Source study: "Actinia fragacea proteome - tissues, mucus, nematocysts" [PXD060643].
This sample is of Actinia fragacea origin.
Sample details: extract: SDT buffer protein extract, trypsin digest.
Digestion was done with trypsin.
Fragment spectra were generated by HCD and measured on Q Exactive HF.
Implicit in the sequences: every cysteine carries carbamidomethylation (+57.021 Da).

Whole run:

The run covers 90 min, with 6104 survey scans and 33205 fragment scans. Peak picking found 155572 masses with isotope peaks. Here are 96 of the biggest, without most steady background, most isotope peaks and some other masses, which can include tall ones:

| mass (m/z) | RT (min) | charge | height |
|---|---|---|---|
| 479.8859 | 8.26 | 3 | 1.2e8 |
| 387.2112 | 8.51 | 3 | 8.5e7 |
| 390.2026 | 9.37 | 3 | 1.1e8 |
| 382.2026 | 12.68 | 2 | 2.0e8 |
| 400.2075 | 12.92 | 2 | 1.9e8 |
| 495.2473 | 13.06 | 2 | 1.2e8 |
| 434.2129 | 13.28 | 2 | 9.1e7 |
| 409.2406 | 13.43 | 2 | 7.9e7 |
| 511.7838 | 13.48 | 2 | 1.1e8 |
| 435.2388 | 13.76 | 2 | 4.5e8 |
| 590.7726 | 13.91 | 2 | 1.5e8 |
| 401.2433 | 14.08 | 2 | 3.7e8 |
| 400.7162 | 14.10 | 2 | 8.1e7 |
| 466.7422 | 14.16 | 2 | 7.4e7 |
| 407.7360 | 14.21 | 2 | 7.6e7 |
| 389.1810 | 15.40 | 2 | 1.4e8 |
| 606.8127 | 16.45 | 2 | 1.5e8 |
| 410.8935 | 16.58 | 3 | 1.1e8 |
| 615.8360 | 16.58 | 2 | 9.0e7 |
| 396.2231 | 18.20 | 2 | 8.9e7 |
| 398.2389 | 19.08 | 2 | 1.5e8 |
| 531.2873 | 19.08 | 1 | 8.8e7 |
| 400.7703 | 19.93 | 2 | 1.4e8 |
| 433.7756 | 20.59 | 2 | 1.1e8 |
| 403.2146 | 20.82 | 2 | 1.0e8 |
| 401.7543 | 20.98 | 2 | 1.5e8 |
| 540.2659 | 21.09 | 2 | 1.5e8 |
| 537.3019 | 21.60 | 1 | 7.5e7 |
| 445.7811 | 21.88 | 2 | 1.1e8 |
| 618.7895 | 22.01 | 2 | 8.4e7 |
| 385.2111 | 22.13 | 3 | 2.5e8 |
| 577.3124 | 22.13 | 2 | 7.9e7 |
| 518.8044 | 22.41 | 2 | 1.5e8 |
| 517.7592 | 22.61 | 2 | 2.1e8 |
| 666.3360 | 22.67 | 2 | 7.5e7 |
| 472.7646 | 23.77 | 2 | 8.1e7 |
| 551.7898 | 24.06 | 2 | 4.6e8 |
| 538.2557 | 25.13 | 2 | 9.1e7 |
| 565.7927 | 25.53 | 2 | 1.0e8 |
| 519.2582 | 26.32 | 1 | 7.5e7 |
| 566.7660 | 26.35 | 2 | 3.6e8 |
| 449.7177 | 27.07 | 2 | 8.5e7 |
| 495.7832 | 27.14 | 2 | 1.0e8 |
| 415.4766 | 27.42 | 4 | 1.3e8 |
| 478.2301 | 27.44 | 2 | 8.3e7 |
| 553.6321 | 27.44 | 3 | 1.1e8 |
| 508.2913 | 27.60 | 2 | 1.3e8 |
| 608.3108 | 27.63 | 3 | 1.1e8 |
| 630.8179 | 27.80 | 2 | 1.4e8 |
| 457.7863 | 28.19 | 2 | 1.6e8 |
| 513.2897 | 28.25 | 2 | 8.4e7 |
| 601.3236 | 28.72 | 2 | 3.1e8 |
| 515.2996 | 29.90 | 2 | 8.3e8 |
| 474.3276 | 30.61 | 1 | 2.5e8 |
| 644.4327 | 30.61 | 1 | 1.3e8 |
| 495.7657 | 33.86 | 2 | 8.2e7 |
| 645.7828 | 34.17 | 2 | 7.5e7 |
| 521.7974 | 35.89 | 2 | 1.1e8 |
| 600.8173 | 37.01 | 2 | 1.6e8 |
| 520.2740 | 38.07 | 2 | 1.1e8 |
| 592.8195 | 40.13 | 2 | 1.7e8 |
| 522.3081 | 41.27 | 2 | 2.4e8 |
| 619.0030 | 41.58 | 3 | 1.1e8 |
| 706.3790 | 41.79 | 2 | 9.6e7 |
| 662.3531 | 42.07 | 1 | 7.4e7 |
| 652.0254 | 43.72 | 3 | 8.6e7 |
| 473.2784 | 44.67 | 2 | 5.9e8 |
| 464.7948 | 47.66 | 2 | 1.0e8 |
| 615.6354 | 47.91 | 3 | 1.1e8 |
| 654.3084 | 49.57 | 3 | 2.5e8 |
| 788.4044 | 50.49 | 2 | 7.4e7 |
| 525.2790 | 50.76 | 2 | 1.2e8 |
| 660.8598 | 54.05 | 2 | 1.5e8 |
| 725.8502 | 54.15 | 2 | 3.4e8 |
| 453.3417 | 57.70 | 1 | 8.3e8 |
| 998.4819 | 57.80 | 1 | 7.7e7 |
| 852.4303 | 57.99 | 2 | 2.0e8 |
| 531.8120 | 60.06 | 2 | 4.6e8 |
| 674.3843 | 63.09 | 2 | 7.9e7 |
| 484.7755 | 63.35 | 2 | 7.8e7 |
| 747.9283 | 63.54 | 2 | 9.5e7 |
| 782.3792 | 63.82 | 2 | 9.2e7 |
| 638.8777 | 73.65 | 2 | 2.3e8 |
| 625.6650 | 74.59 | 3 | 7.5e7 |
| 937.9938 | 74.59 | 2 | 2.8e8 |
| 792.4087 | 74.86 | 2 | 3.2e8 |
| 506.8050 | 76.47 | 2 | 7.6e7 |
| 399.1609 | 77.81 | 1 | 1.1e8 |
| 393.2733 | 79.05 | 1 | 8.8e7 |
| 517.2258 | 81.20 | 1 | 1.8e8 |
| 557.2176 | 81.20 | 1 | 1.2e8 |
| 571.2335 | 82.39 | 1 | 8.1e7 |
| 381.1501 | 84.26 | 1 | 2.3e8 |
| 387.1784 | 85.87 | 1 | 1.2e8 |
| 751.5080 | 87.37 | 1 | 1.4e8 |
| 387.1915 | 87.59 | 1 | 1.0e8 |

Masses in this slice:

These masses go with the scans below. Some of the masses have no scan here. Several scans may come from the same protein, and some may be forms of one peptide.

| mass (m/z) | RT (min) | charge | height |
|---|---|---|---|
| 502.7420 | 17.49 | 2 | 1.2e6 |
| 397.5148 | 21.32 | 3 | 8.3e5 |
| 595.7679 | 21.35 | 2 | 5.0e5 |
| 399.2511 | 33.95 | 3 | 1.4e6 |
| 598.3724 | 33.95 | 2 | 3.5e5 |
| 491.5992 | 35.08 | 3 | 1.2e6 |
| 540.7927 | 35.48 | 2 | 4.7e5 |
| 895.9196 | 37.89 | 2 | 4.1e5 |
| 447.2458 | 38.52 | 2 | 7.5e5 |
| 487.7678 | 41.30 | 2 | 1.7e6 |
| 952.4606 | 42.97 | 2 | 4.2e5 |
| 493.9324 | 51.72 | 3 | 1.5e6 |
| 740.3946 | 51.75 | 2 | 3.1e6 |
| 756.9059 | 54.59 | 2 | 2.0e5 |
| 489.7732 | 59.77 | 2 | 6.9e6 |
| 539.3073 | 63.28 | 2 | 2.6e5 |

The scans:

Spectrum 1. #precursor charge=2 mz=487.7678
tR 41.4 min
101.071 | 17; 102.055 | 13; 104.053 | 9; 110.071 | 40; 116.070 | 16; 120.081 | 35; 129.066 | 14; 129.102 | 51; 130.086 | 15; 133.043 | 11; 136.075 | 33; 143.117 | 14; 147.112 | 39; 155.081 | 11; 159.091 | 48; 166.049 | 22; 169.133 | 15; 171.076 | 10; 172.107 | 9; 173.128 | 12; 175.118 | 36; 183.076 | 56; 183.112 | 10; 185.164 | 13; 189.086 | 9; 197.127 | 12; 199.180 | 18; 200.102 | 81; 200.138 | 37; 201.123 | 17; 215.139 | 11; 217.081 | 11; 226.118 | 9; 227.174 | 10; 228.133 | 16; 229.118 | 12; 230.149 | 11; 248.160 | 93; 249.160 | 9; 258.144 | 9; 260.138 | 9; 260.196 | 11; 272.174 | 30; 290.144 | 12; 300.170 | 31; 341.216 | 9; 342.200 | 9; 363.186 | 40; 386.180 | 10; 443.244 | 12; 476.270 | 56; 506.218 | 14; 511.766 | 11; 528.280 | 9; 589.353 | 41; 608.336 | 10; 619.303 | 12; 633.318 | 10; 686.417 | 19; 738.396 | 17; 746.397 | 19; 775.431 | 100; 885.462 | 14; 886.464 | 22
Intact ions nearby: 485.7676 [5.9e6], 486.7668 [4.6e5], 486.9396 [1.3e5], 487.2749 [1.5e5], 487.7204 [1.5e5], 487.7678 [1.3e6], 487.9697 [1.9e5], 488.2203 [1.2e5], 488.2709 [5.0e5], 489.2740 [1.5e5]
Candidate: AQWLLDTK
Assignment confidence: high
Lower-ranked matches: none
Source protein: Adenosine kinase (LOC116298541, A0A6P8IBL1, Actinia tenebrosa)
Annotation:
- immonium Q, 101.071
- y1-H2O, 129.102
- y1-NH3, 130.086
- y1, 147.112
- immonium W, 159.091
- a2, 172.107
- b2-NH3, 183.076
- DT-CO internal, 189.086
- LL-CO internal, 199.180
- b2, 200.102
- LD-CO internal, 201.123
- DT internal, 217.081
- LL internal, 227.174
- LD internal, 229.118
- y2-H2O, 230.149
- y2, 248.160
- WL-CO internal, 272.174
- WL internal, 300.170
- LLD internal, 342.200
- y3, 363.186
- b3, 386.180
- y7-H2O²⁺, 443.244
- y4, 476.270
- WLLD internal, 528.280
- y5, 589.353
- y6, 775.431
- y7-NH3, 886.464

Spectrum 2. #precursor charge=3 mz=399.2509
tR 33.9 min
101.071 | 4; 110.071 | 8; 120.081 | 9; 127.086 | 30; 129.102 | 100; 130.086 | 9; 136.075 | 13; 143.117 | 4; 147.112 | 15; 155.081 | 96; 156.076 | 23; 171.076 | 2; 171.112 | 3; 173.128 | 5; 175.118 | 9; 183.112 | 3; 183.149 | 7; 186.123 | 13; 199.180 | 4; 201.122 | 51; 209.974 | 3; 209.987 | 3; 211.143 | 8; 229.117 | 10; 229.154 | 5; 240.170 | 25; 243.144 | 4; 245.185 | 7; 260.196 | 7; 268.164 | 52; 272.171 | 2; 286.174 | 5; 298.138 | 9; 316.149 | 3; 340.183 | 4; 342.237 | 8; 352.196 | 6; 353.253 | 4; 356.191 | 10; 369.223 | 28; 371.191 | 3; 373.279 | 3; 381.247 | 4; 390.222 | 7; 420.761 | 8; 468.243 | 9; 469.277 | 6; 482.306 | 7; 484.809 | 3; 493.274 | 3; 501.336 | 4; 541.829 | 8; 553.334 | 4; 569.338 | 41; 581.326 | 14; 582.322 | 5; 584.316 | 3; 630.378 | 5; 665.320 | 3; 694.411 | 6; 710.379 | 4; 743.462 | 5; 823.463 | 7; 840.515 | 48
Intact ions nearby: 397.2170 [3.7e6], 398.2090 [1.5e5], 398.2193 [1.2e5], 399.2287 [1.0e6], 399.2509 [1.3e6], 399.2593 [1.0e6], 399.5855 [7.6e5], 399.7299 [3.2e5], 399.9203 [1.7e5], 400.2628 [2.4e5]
Candidate: LGGKPLEQLIK
Assignment confidence: high
Lower-ranked matches: none
Source protein: Endothelin-converting enzyme homolog isoform X1 (LOC116305239, A0A6P8IYD3, Actinia tenebrosa)
Annotation:
- immonium Q, 101.071
- y1-H2O, 129.102
- y1-NH3, 130.086
- a2, 143.117
- y1, 147.112
- b2, 171.112
- y2, 260.196
- y3, 373.279
- y7²⁺, 420.761
- y8²⁺, 484.809
- y4, 501.336
- y10²⁺, 541.829
- y5, 630.378
- y6, 743.462
- b8, 823.463
- y7, 840.515

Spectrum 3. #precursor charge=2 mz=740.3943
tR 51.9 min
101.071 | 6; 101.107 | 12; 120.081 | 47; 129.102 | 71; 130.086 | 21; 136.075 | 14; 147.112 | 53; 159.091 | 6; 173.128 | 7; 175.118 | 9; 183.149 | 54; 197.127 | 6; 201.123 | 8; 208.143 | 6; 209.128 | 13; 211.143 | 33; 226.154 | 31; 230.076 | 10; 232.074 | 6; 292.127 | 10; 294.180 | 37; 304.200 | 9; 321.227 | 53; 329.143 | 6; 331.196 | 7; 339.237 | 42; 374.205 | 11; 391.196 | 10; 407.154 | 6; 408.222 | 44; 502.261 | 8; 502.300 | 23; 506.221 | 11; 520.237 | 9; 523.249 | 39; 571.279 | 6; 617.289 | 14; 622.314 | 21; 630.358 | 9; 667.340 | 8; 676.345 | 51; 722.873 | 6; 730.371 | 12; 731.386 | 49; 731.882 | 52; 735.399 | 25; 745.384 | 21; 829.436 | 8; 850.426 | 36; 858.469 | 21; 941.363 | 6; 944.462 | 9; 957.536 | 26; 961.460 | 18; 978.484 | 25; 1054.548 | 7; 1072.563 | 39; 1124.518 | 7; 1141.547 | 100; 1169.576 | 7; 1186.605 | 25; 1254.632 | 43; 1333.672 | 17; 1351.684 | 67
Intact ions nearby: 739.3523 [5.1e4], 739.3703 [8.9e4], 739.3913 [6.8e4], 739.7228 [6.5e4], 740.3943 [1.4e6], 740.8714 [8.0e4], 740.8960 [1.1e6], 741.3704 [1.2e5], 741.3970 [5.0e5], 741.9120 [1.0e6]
Candidate: KPIYQDLVDNFK
Assignment confidence: high
Lower-ranked matches: none
Source protein: Adenosine kinase (LOC116298541, A0A6P8IBL1, Actinia tenebrosa)
Annotation:
- immonium Q, 101.071
- a1, 101.107
- immonium F, 120.081
- y1-H2O, 129.102
- y1-NH3, 130.086
- immonium Y, 136.075
- y1, 147.112
- PI-CO internal, 183.149
- b2-H2O, 208.143
- b2-NH3, 209.128
- PI internal, 211.143
- b2, 226.154
- DN internal, 230.076
- YQ internal, 292.127
- y2, 294.180
- b3-H2O, 321.227
- VDN internal, 329.143
- b3, 339.237
- PIY internal, 374.205
- y3-NH3, 391.196
- YQD internal, 407.154
- y3, 408.222
- PIYQ internal, 502.261
- b4, 502.300
- y4-NH3, 506.221
- IYQD internal, 520.237
- y4, 523.249
- y9²⁺, 571.279
- PIYQD internal, 617.289
- y5, 622.314
- b5, 630.358
- b11²⁺, 667.340
- y11²⁺, 676.345
- PIYQDL internal, 730.371
- precursor-H2O²⁺, 731.386
- precursor-NH3²⁺, 731.882
- y6, 735.399
- b6, 745.384
- y7, 850.426
- b7, 858.469
- b8, 957.536
- y8-NH3, 961.460
- y8, 978.484
- b9-H2O, 1054.548
- b9, 1072.563
- y9-NH3, 1124.518
- y9, 1141.547
- b10-NH3, 1169.576
- b10, 1186.605
- y10, 1254.632
- b11, 1333.672
- y11, 1351.684

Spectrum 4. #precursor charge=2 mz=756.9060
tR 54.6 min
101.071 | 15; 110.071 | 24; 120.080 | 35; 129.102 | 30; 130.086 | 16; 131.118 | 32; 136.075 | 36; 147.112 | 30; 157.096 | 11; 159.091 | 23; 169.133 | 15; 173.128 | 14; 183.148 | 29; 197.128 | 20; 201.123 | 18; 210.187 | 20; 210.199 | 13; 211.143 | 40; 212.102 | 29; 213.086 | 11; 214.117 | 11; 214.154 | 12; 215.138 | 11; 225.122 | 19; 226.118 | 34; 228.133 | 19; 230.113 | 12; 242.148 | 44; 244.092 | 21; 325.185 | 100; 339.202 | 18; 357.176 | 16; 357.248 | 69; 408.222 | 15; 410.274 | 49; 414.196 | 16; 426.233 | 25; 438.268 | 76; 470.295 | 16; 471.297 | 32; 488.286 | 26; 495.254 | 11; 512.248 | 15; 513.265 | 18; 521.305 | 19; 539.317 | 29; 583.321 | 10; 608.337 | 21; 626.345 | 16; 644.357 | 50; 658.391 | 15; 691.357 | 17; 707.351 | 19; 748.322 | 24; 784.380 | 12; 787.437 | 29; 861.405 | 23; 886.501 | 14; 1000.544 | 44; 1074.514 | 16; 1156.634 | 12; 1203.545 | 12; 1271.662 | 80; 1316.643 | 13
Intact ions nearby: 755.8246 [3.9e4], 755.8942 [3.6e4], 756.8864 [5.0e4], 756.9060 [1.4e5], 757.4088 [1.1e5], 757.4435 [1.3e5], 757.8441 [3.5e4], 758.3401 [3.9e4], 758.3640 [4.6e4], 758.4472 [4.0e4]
Candidate: IQDGVNVEAVMPLK
Assignment confidence: high
Lower-ranked matches: none
Source protein: Protein mono-ADP-ribosyltransferase PARP12-like (LOC116300153, A0A6P8I9U6, Actinia tenebrosa)
Annotation:
- immonium Q, 101.071
- y1-H2O, 129.102
- y1-NH3, 130.086
- y1, 147.112
- a2, 214.154
- b2-NH3, 225.122
- b2, 242.148
- b3, 357.176
- y3, 357.248
- b4, 414.196
- y4, 488.286
- b5-H2O, 495.254
- b5, 513.265
- y6, 658.391
- y13-H2O²⁺, 691.357
- y7, 787.437
- y8, 886.501
- y9, 1000.544
- y11, 1156.634
- y12, 1271.662

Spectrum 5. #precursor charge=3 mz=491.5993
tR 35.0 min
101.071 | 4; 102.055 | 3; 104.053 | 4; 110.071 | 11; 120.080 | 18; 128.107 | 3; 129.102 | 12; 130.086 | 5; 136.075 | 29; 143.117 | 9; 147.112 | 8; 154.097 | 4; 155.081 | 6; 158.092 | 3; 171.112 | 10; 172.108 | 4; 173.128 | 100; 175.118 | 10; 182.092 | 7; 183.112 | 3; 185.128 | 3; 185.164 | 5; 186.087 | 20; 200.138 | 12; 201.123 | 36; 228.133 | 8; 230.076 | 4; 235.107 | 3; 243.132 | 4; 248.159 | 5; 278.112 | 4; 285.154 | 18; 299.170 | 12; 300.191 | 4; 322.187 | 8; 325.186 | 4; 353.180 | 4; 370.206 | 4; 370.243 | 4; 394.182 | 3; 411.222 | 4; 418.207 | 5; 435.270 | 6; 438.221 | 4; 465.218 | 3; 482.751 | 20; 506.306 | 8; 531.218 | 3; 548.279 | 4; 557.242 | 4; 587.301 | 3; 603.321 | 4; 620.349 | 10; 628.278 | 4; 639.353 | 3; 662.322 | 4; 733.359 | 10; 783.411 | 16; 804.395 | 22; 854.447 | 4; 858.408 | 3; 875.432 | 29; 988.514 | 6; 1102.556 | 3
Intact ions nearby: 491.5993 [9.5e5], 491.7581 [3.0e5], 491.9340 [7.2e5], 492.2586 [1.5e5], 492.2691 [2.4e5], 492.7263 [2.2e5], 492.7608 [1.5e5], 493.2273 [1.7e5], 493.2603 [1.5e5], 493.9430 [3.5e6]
Candidate: SLVANLAAANHYTK
Assignment confidence: high
Lower-ranked matches: none
Source protein: Adenosine kinase (LOC116298541, A0A6P8IBL1, Actinia tenebrosa)
Annotation:
- immonium H, 110.071
- y1-H2O, 129.102
- y1-NH3, 130.086
- immonium Y, 136.075
- VA-CO internal, 143.117
- y1, 147.112
- AN-CO internal, 158.092
- VA internal, 171.112
- a2, 173.128
- b2-H2O, 183.112
- LA internal, 185.128
- AN internal, 186.087
- NL-CO internal, 200.138
- b2, 201.123
- NL internal, 228.133
- y2, 248.159
- VAN internal, 285.154
- ANL internal, 299.170
- b3, 300.191
- ANLA internal, 370.206
- AANH internal, 394.182
- y3, 411.222
- y8²⁺, 438.221
- y4, 548.279
- y11²⁺, 587.301
- y5, 662.322
- y6, 733.359
- y7, 804.395
- y8-NH3, 858.408
- y8, 875.432
- y9, 988.514
- y10, 1102.556

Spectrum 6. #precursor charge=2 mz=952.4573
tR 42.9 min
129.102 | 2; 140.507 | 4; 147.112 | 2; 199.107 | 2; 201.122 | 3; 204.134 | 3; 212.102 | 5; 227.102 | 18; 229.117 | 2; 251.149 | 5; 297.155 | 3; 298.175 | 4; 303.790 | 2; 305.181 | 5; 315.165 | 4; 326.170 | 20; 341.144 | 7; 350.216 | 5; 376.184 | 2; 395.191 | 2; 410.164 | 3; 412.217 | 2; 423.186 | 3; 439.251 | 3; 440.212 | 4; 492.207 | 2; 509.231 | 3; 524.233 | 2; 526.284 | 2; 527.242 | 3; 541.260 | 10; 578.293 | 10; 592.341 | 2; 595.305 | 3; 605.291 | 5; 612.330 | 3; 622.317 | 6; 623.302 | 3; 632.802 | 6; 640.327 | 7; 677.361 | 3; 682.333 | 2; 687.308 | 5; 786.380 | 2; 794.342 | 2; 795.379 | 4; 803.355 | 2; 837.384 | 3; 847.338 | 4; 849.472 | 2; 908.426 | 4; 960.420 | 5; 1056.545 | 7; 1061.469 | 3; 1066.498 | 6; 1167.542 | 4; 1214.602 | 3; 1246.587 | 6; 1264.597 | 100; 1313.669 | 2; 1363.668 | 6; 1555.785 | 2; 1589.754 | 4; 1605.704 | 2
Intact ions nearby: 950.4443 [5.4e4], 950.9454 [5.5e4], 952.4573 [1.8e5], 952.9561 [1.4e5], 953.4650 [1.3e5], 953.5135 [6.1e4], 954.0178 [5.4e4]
Candidate: LSNPEVPTGTCAVCITGK
Assignment confidence: fairly high
Lower-ranked matches: none
Source protein: Adenosine kinase (LOC116298541, A0A6P8IBL1, Actinia tenebrosa)
Annotation:
- y1-H2O, 129.102
- y1, 147.112
- PT internal, 199.107
- b2, 201.122
- y2, 204.134
- NP internal, 212.102
- PE internal, 227.102
- EV internal, 229.117
- b3-H2O, 297.155
- VPT internal, 298.175
- y3, 305.181
- b3, 315.165
- PEV internal, 326.170
- NPE internal, 341.144
- b4-NH3, 395.191
- b4, 412.217
- NPEV internal, 440.212
- b5-NH3, 524.233
- b5, 541.260
- y5, 578.293
- a6, 612.330
- b6-H2O, 622.317
- b6-NH3, 623.302
- y12²⁺, 632.802
- b6, 640.327
- y6, 677.361
- y13²⁺, 682.333
- y15-H2O²⁺, 786.380
- y15²⁺, 795.379
- y8, 908.426
- y10, 1066.498
- y11, 1167.542
- y12-H2O, 1246.587
- y12, 1264.597
- y13, 1363.668
- y15, 1589.754

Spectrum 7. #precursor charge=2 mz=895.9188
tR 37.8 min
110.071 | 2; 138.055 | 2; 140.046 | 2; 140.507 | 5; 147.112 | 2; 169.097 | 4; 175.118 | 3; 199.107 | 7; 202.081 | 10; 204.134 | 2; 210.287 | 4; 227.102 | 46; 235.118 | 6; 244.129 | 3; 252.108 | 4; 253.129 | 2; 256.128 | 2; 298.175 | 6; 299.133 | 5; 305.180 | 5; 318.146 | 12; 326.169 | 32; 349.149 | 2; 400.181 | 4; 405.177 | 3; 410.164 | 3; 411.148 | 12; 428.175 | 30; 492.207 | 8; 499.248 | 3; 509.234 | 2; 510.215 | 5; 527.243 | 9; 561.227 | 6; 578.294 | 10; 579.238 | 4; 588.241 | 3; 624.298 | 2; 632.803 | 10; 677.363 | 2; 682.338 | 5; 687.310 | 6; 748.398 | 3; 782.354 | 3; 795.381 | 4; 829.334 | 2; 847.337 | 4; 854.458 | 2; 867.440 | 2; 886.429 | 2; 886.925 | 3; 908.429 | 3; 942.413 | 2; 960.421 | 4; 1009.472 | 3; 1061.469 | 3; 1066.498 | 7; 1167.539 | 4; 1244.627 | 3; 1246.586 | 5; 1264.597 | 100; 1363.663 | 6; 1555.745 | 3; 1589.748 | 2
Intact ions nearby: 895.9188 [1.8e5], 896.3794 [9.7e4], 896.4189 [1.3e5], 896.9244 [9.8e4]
Against scan 6, the neutral mass is about 113.08 Da lighter. Recurring here: scan 6's y10, y11, y12, y12²⁺, y13, y13²⁺, y15 and y15²⁺. Moved by the same mass: scan 6's b3 to 202.081 (b2 here), b4 to 299.133 (b3 here), b5 to 428.175 (b4 here), b6 to 527.243 (b5 here).
Candidate: SNPEVPTGTCAVCITGK
Assignment confidence: high
Lower-ranked matches: none
Source protein: Adenosine kinase (LOC116298541, A0A6P8IBL1, Actinia tenebrosa)
Annotation:
- y1, 147.112
- PT internal, 199.107
- b2, 202.081
- y2, 204.134
- PE internal, 227.102
- PTG internal, 256.128
- VPT internal, 298.175
- b3, 299.133
- y3, 305.180
- PEV internal, 326.169
- a4, 400.181
- b4-H2O, 410.164
- b4-NH3, 411.148
- b4, 428.175
- a5, 499.248
- b5-H2O, 509.234
- b5-NH3, 510.215
- b5, 527.243
- y5, 578.294
- PTGTCA internal, 588.241
- b6, 624.298
- y12²⁺, 632.803
- y6, 677.363
- y13²⁺, 682.338
- y7, 748.398
- y15²⁺, 795.381
- y8, 908.429
- y9, 1009.472
- y10, 1066.498
- y11, 1167.539
- y12-H2O, 1246.586
- y12, 1264.597
- y13, 1363.663
- y15, 1589.748

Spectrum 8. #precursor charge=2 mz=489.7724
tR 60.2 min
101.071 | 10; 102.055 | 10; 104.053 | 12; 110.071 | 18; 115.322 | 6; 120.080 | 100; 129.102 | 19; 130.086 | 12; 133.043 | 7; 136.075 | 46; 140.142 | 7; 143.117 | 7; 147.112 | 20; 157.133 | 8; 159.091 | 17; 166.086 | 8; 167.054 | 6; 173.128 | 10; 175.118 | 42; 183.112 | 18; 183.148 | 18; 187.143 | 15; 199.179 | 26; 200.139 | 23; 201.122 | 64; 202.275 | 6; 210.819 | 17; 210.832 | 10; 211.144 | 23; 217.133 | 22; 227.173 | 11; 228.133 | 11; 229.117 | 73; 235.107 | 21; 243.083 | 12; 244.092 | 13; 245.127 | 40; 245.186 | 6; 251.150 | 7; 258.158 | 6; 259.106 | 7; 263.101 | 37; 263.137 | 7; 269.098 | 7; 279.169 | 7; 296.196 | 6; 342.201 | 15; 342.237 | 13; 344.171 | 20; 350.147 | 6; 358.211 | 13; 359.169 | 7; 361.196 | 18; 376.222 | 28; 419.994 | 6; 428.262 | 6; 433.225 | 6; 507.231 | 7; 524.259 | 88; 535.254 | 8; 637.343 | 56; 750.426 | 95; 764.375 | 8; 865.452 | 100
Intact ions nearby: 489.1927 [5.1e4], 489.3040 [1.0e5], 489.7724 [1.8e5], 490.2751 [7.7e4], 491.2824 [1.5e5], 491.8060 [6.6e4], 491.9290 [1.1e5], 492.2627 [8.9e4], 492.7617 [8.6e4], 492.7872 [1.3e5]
Candidate: IDLIYWR
Assignment confidence: high
Lower-ranked matches: none
Source protein: Reticulon-like protein (LOC116292711, A0A6P8HLT4, Actinia tenebrosa)
Annotation:
- immonium Y, 136.075
- immonium W, 159.091
- y1, 175.118
- LI-CO internal, 199.179
- a2, 201.122
- LI internal, 227.173
- b2, 229.117
- b3, 342.201
- y2-NH3, 344.171
- YW internal, 350.147
- y2, 361.196
- y3-NH3, 507.231
- y3, 524.259
- y4, 637.343
- y5, 750.426
- y6, 865.452

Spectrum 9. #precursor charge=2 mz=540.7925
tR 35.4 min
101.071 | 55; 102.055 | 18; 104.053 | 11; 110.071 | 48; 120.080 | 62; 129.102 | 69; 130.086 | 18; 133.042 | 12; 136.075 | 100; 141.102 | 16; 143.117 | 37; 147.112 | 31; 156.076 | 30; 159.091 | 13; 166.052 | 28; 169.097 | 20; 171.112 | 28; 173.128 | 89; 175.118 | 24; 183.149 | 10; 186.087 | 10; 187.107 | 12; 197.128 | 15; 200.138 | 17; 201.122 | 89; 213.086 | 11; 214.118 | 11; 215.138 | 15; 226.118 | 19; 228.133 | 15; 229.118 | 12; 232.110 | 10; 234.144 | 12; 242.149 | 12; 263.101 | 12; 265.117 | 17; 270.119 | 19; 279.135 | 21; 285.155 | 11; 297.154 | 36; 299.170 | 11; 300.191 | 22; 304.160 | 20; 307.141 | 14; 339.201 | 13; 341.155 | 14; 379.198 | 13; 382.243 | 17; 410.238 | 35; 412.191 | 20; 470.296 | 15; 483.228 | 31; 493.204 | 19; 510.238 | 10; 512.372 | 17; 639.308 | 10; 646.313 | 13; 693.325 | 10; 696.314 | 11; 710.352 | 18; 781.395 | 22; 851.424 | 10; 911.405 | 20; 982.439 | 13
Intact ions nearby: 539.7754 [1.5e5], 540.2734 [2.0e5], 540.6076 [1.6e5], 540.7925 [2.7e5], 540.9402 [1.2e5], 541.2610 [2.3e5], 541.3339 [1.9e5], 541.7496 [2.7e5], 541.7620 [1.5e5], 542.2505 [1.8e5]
Relative to scan 5, this peptide measures about 392.21 Da lighter. Recurring here: that scan's b2 and b3. Shifted by that mass: scan 5's y4 to 156.076 (y1 here), y5 to 270.119 (y2 here), y6 to 341.155 (y3 here), y7 to 412.191 (y4 here), y8 to 483.228 (y5 here).
Candidate: SLVANLAAANH
Assignment confidence: high
Lower-ranked matches: none
Source protein: Adenosine kinase (LOC116298541, A0A6P8IBL1, Actinia tenebrosa)
Annotation:
- immonium H, 110.071
- y1, 156.076
- a2, 173.128
- b2, 201.122
- AAA internal, 214.118
- y2, 270.119
- VAN internal, 285.155
- ANL internal, 299.170
- b3, 300.191
- y3, 341.155
- y4, 412.191
- y5, 483.228
- y7-NH3, 693.325
- y7, 710.352
- y8, 781.395

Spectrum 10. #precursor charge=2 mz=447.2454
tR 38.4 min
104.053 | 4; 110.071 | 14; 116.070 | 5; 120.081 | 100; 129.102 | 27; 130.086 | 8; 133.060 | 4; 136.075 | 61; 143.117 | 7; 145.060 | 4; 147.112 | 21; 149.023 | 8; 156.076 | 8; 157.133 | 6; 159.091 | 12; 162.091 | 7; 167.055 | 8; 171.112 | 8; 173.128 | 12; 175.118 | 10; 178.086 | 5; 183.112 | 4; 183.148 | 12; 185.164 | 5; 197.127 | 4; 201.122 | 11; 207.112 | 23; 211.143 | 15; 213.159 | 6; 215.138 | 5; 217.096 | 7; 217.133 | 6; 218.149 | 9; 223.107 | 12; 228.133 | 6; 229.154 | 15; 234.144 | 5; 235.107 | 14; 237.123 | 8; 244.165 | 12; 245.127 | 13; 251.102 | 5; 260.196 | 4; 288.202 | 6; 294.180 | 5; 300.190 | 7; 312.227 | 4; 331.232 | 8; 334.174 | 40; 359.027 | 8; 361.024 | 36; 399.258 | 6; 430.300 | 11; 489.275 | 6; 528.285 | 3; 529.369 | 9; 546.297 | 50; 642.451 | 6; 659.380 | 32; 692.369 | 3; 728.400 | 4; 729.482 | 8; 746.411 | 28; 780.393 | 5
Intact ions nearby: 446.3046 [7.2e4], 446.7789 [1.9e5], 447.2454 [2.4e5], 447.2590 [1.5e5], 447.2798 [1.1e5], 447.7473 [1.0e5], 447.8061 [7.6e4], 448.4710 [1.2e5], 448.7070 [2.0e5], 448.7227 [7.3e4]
Candidate: FSLGSLNR
Assignment confidence: high
Lower-ranked matches: none
Source protein: Protein mono-ADP-ribosyltransferase PARP12-like (LOC116300153, A0A6P8I9U6, Actinia tenebrosa)
Annotation:
- immonium F, 120.081
- y1, 175.118
- a2, 207.112
- b2-H2O, 217.096
- b2, 235.107
- y4, 489.275
- y5-H2O, 528.285
- y5, 546.297
- y6, 659.380
- y7-H2O, 728.400
- y7, 746.411

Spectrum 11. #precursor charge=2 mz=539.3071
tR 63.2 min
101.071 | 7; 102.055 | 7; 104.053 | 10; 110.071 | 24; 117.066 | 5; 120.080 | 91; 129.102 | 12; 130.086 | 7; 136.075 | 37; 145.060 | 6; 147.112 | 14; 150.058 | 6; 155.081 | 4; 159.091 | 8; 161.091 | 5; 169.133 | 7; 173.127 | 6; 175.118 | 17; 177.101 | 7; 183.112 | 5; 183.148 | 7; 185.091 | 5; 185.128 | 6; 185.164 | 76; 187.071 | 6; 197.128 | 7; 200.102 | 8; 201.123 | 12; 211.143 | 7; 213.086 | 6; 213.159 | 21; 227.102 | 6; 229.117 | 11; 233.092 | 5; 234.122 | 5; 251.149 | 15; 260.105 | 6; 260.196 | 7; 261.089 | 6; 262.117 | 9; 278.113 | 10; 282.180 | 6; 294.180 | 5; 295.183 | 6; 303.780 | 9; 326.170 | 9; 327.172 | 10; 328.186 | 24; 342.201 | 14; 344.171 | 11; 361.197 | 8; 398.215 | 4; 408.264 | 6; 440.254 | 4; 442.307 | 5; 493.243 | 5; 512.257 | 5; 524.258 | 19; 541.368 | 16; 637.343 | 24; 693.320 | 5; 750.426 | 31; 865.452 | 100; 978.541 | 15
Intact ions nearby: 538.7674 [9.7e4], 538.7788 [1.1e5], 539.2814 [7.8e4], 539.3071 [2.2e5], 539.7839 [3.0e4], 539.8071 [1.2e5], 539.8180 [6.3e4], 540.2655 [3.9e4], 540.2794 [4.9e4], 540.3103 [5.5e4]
Against scan 8, this peptide measures about 99.07 Da heavier. Shared peaks include that scan's y1, y2, y3, y4, y5 and y6. Moved by the same mass: scan 8's b2 to 328.186 (b3 here).
Candidate: VIDLIYWR
Assignment confidence: high
Lower-ranked matches: none
Source protein: Reticulon-like protein (LOC116292711, A0A6P8HLT4, Actinia tenebrosa)
Annotation:
- immonium Y, 136.075
- immonium W, 159.091
- y1, 175.118
- a2, 185.164
- ID-CO internal, 201.123
- b2, 213.159
- ID internal, 229.117
- b3, 328.186
- IDL internal, 342.201
- y2-NH3, 344.171
- y2, 361.197
- y3, 524.258
- y4, 637.343
- y5, 750.426
- y6, 865.452
- y7, 978.541

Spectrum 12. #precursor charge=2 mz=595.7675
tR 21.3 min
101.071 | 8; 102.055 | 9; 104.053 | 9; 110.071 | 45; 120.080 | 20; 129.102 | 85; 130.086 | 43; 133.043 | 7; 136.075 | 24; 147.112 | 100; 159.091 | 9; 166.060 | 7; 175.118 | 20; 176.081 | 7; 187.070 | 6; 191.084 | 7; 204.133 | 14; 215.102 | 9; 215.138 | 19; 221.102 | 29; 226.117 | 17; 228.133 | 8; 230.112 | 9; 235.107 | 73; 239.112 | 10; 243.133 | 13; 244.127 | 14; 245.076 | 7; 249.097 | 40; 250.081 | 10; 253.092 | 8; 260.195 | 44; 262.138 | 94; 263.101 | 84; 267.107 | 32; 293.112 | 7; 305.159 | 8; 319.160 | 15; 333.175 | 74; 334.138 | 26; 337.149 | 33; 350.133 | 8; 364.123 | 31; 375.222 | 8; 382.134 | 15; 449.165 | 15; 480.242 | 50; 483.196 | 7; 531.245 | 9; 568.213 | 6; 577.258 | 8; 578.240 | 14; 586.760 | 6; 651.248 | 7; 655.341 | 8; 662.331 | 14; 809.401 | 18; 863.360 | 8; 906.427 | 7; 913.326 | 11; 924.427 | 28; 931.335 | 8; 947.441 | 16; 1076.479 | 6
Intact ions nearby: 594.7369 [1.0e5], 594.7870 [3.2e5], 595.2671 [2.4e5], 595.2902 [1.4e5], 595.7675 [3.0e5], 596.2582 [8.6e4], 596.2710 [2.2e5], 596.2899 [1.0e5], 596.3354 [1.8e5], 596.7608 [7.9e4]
Candidate: EHDFGTEDLK
Assignment confidence: high
Lower-ranked matches: none
Source protein: Adenosine kinase (LOC116298541, A0A6P8IBL1, Actinia tenebrosa)
Annotation:
- a1, 102.055
- immonium H, 110.071
- immonium F, 120.080
- y1-H2O, 129.102
- y1-NH3, 130.086
- y1, 147.112
- a2, 239.112
- b2-H2O, 249.097
- y2, 260.195
- b2, 267.107
- b3-H2O, 364.123
- y3, 375.222
- b3, 382.134
- y9²⁺, 531.245
- b5-H2O, 568.213
- precursor-H2O²⁺, 586.760
- y6, 662.331
- y7, 809.401
- b8-H2O, 913.326
- y8, 924.427
- b8, 931.335

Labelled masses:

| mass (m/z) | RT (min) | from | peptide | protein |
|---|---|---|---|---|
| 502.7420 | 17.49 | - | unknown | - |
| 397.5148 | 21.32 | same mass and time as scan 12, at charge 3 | EHDFGTEDLK | Adenosine kinase (A0A6P8IBL1) |
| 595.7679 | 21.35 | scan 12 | EHDFGTEDLK | Adenosine kinase (A0A6P8IBL1) |
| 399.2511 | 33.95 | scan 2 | LGGKPLEQLIK | Endothelin-converting enzyme homolog isoform X1 (A0A6P8IYD3) |
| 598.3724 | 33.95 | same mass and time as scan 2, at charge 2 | LGGKPLEQLIK | Endothelin-converting enzyme homolog isoform X1 (A0A6P8IYD3) |
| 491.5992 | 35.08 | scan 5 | SLVANLAAANHYTK | Adenosine kinase (A0A6P8IBL1) |
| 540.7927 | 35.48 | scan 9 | SLVANLAAANH | Adenosine kinase (A0A6P8IBL1) |
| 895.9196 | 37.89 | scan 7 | SNPEVPTGTCAVCITGK | Adenosine kinase (A0A6P8IBL1) |
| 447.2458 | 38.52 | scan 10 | FSLGSLNR | Protein mono-ADP-ribosyltransferase PARP12-like (A0A6P8I9U6) |
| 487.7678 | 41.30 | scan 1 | AQWLLDTK | Adenosine kinase (A0A6P8IBL1) |
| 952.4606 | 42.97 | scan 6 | LSNPEVPTGTCAVCITGK | Adenosine kinase (A0A6P8IBL1) |
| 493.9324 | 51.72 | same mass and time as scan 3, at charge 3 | KPIYQDLVDNFK | Adenosine kinase (A0A6P8IBL1) |
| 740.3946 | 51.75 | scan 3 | KPIYQDLVDNFK | Adenosine kinase (A0A6P8IBL1) |
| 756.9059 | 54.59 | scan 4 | IQDGVNVEAVMPLK | Protein mono-ADP-ribosyltransferase PARP12-like (A0A6P8I9U6) |
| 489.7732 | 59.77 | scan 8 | IDLIYWR | Reticulon-like protein (A0A6P8HLT4) |
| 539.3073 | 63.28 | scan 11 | VIDLIYWR | Reticulon-like protein (A0A6P8HLT4) |

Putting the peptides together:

- Scans 1, 3, 5, 6, 7, 9 and 12: 7 peptides of Adenosine kinase (LOC116298541, A0A6P8IBL1, Actinia tenebrosa). These scans cover residues 54-65, 81-88, 120-137, 140-153 and 239-248 of its 351 residues.
- Scans 4 and 10: 2 peptides of Protein mono-ADP-ribosyltransferase PARP12-like (LOC116300153, A0A6P8I9U6, Actinia tenebrosa). These scans cover residues 63-76 and 221-228 of its 703 residues.
- Scans 8 and 11: 2 peptides of Reticulon-like protein (LOC116292711, A0A6P8HLT4, Actinia tenebrosa). These scans cover residues 106-113 of its 296 residues.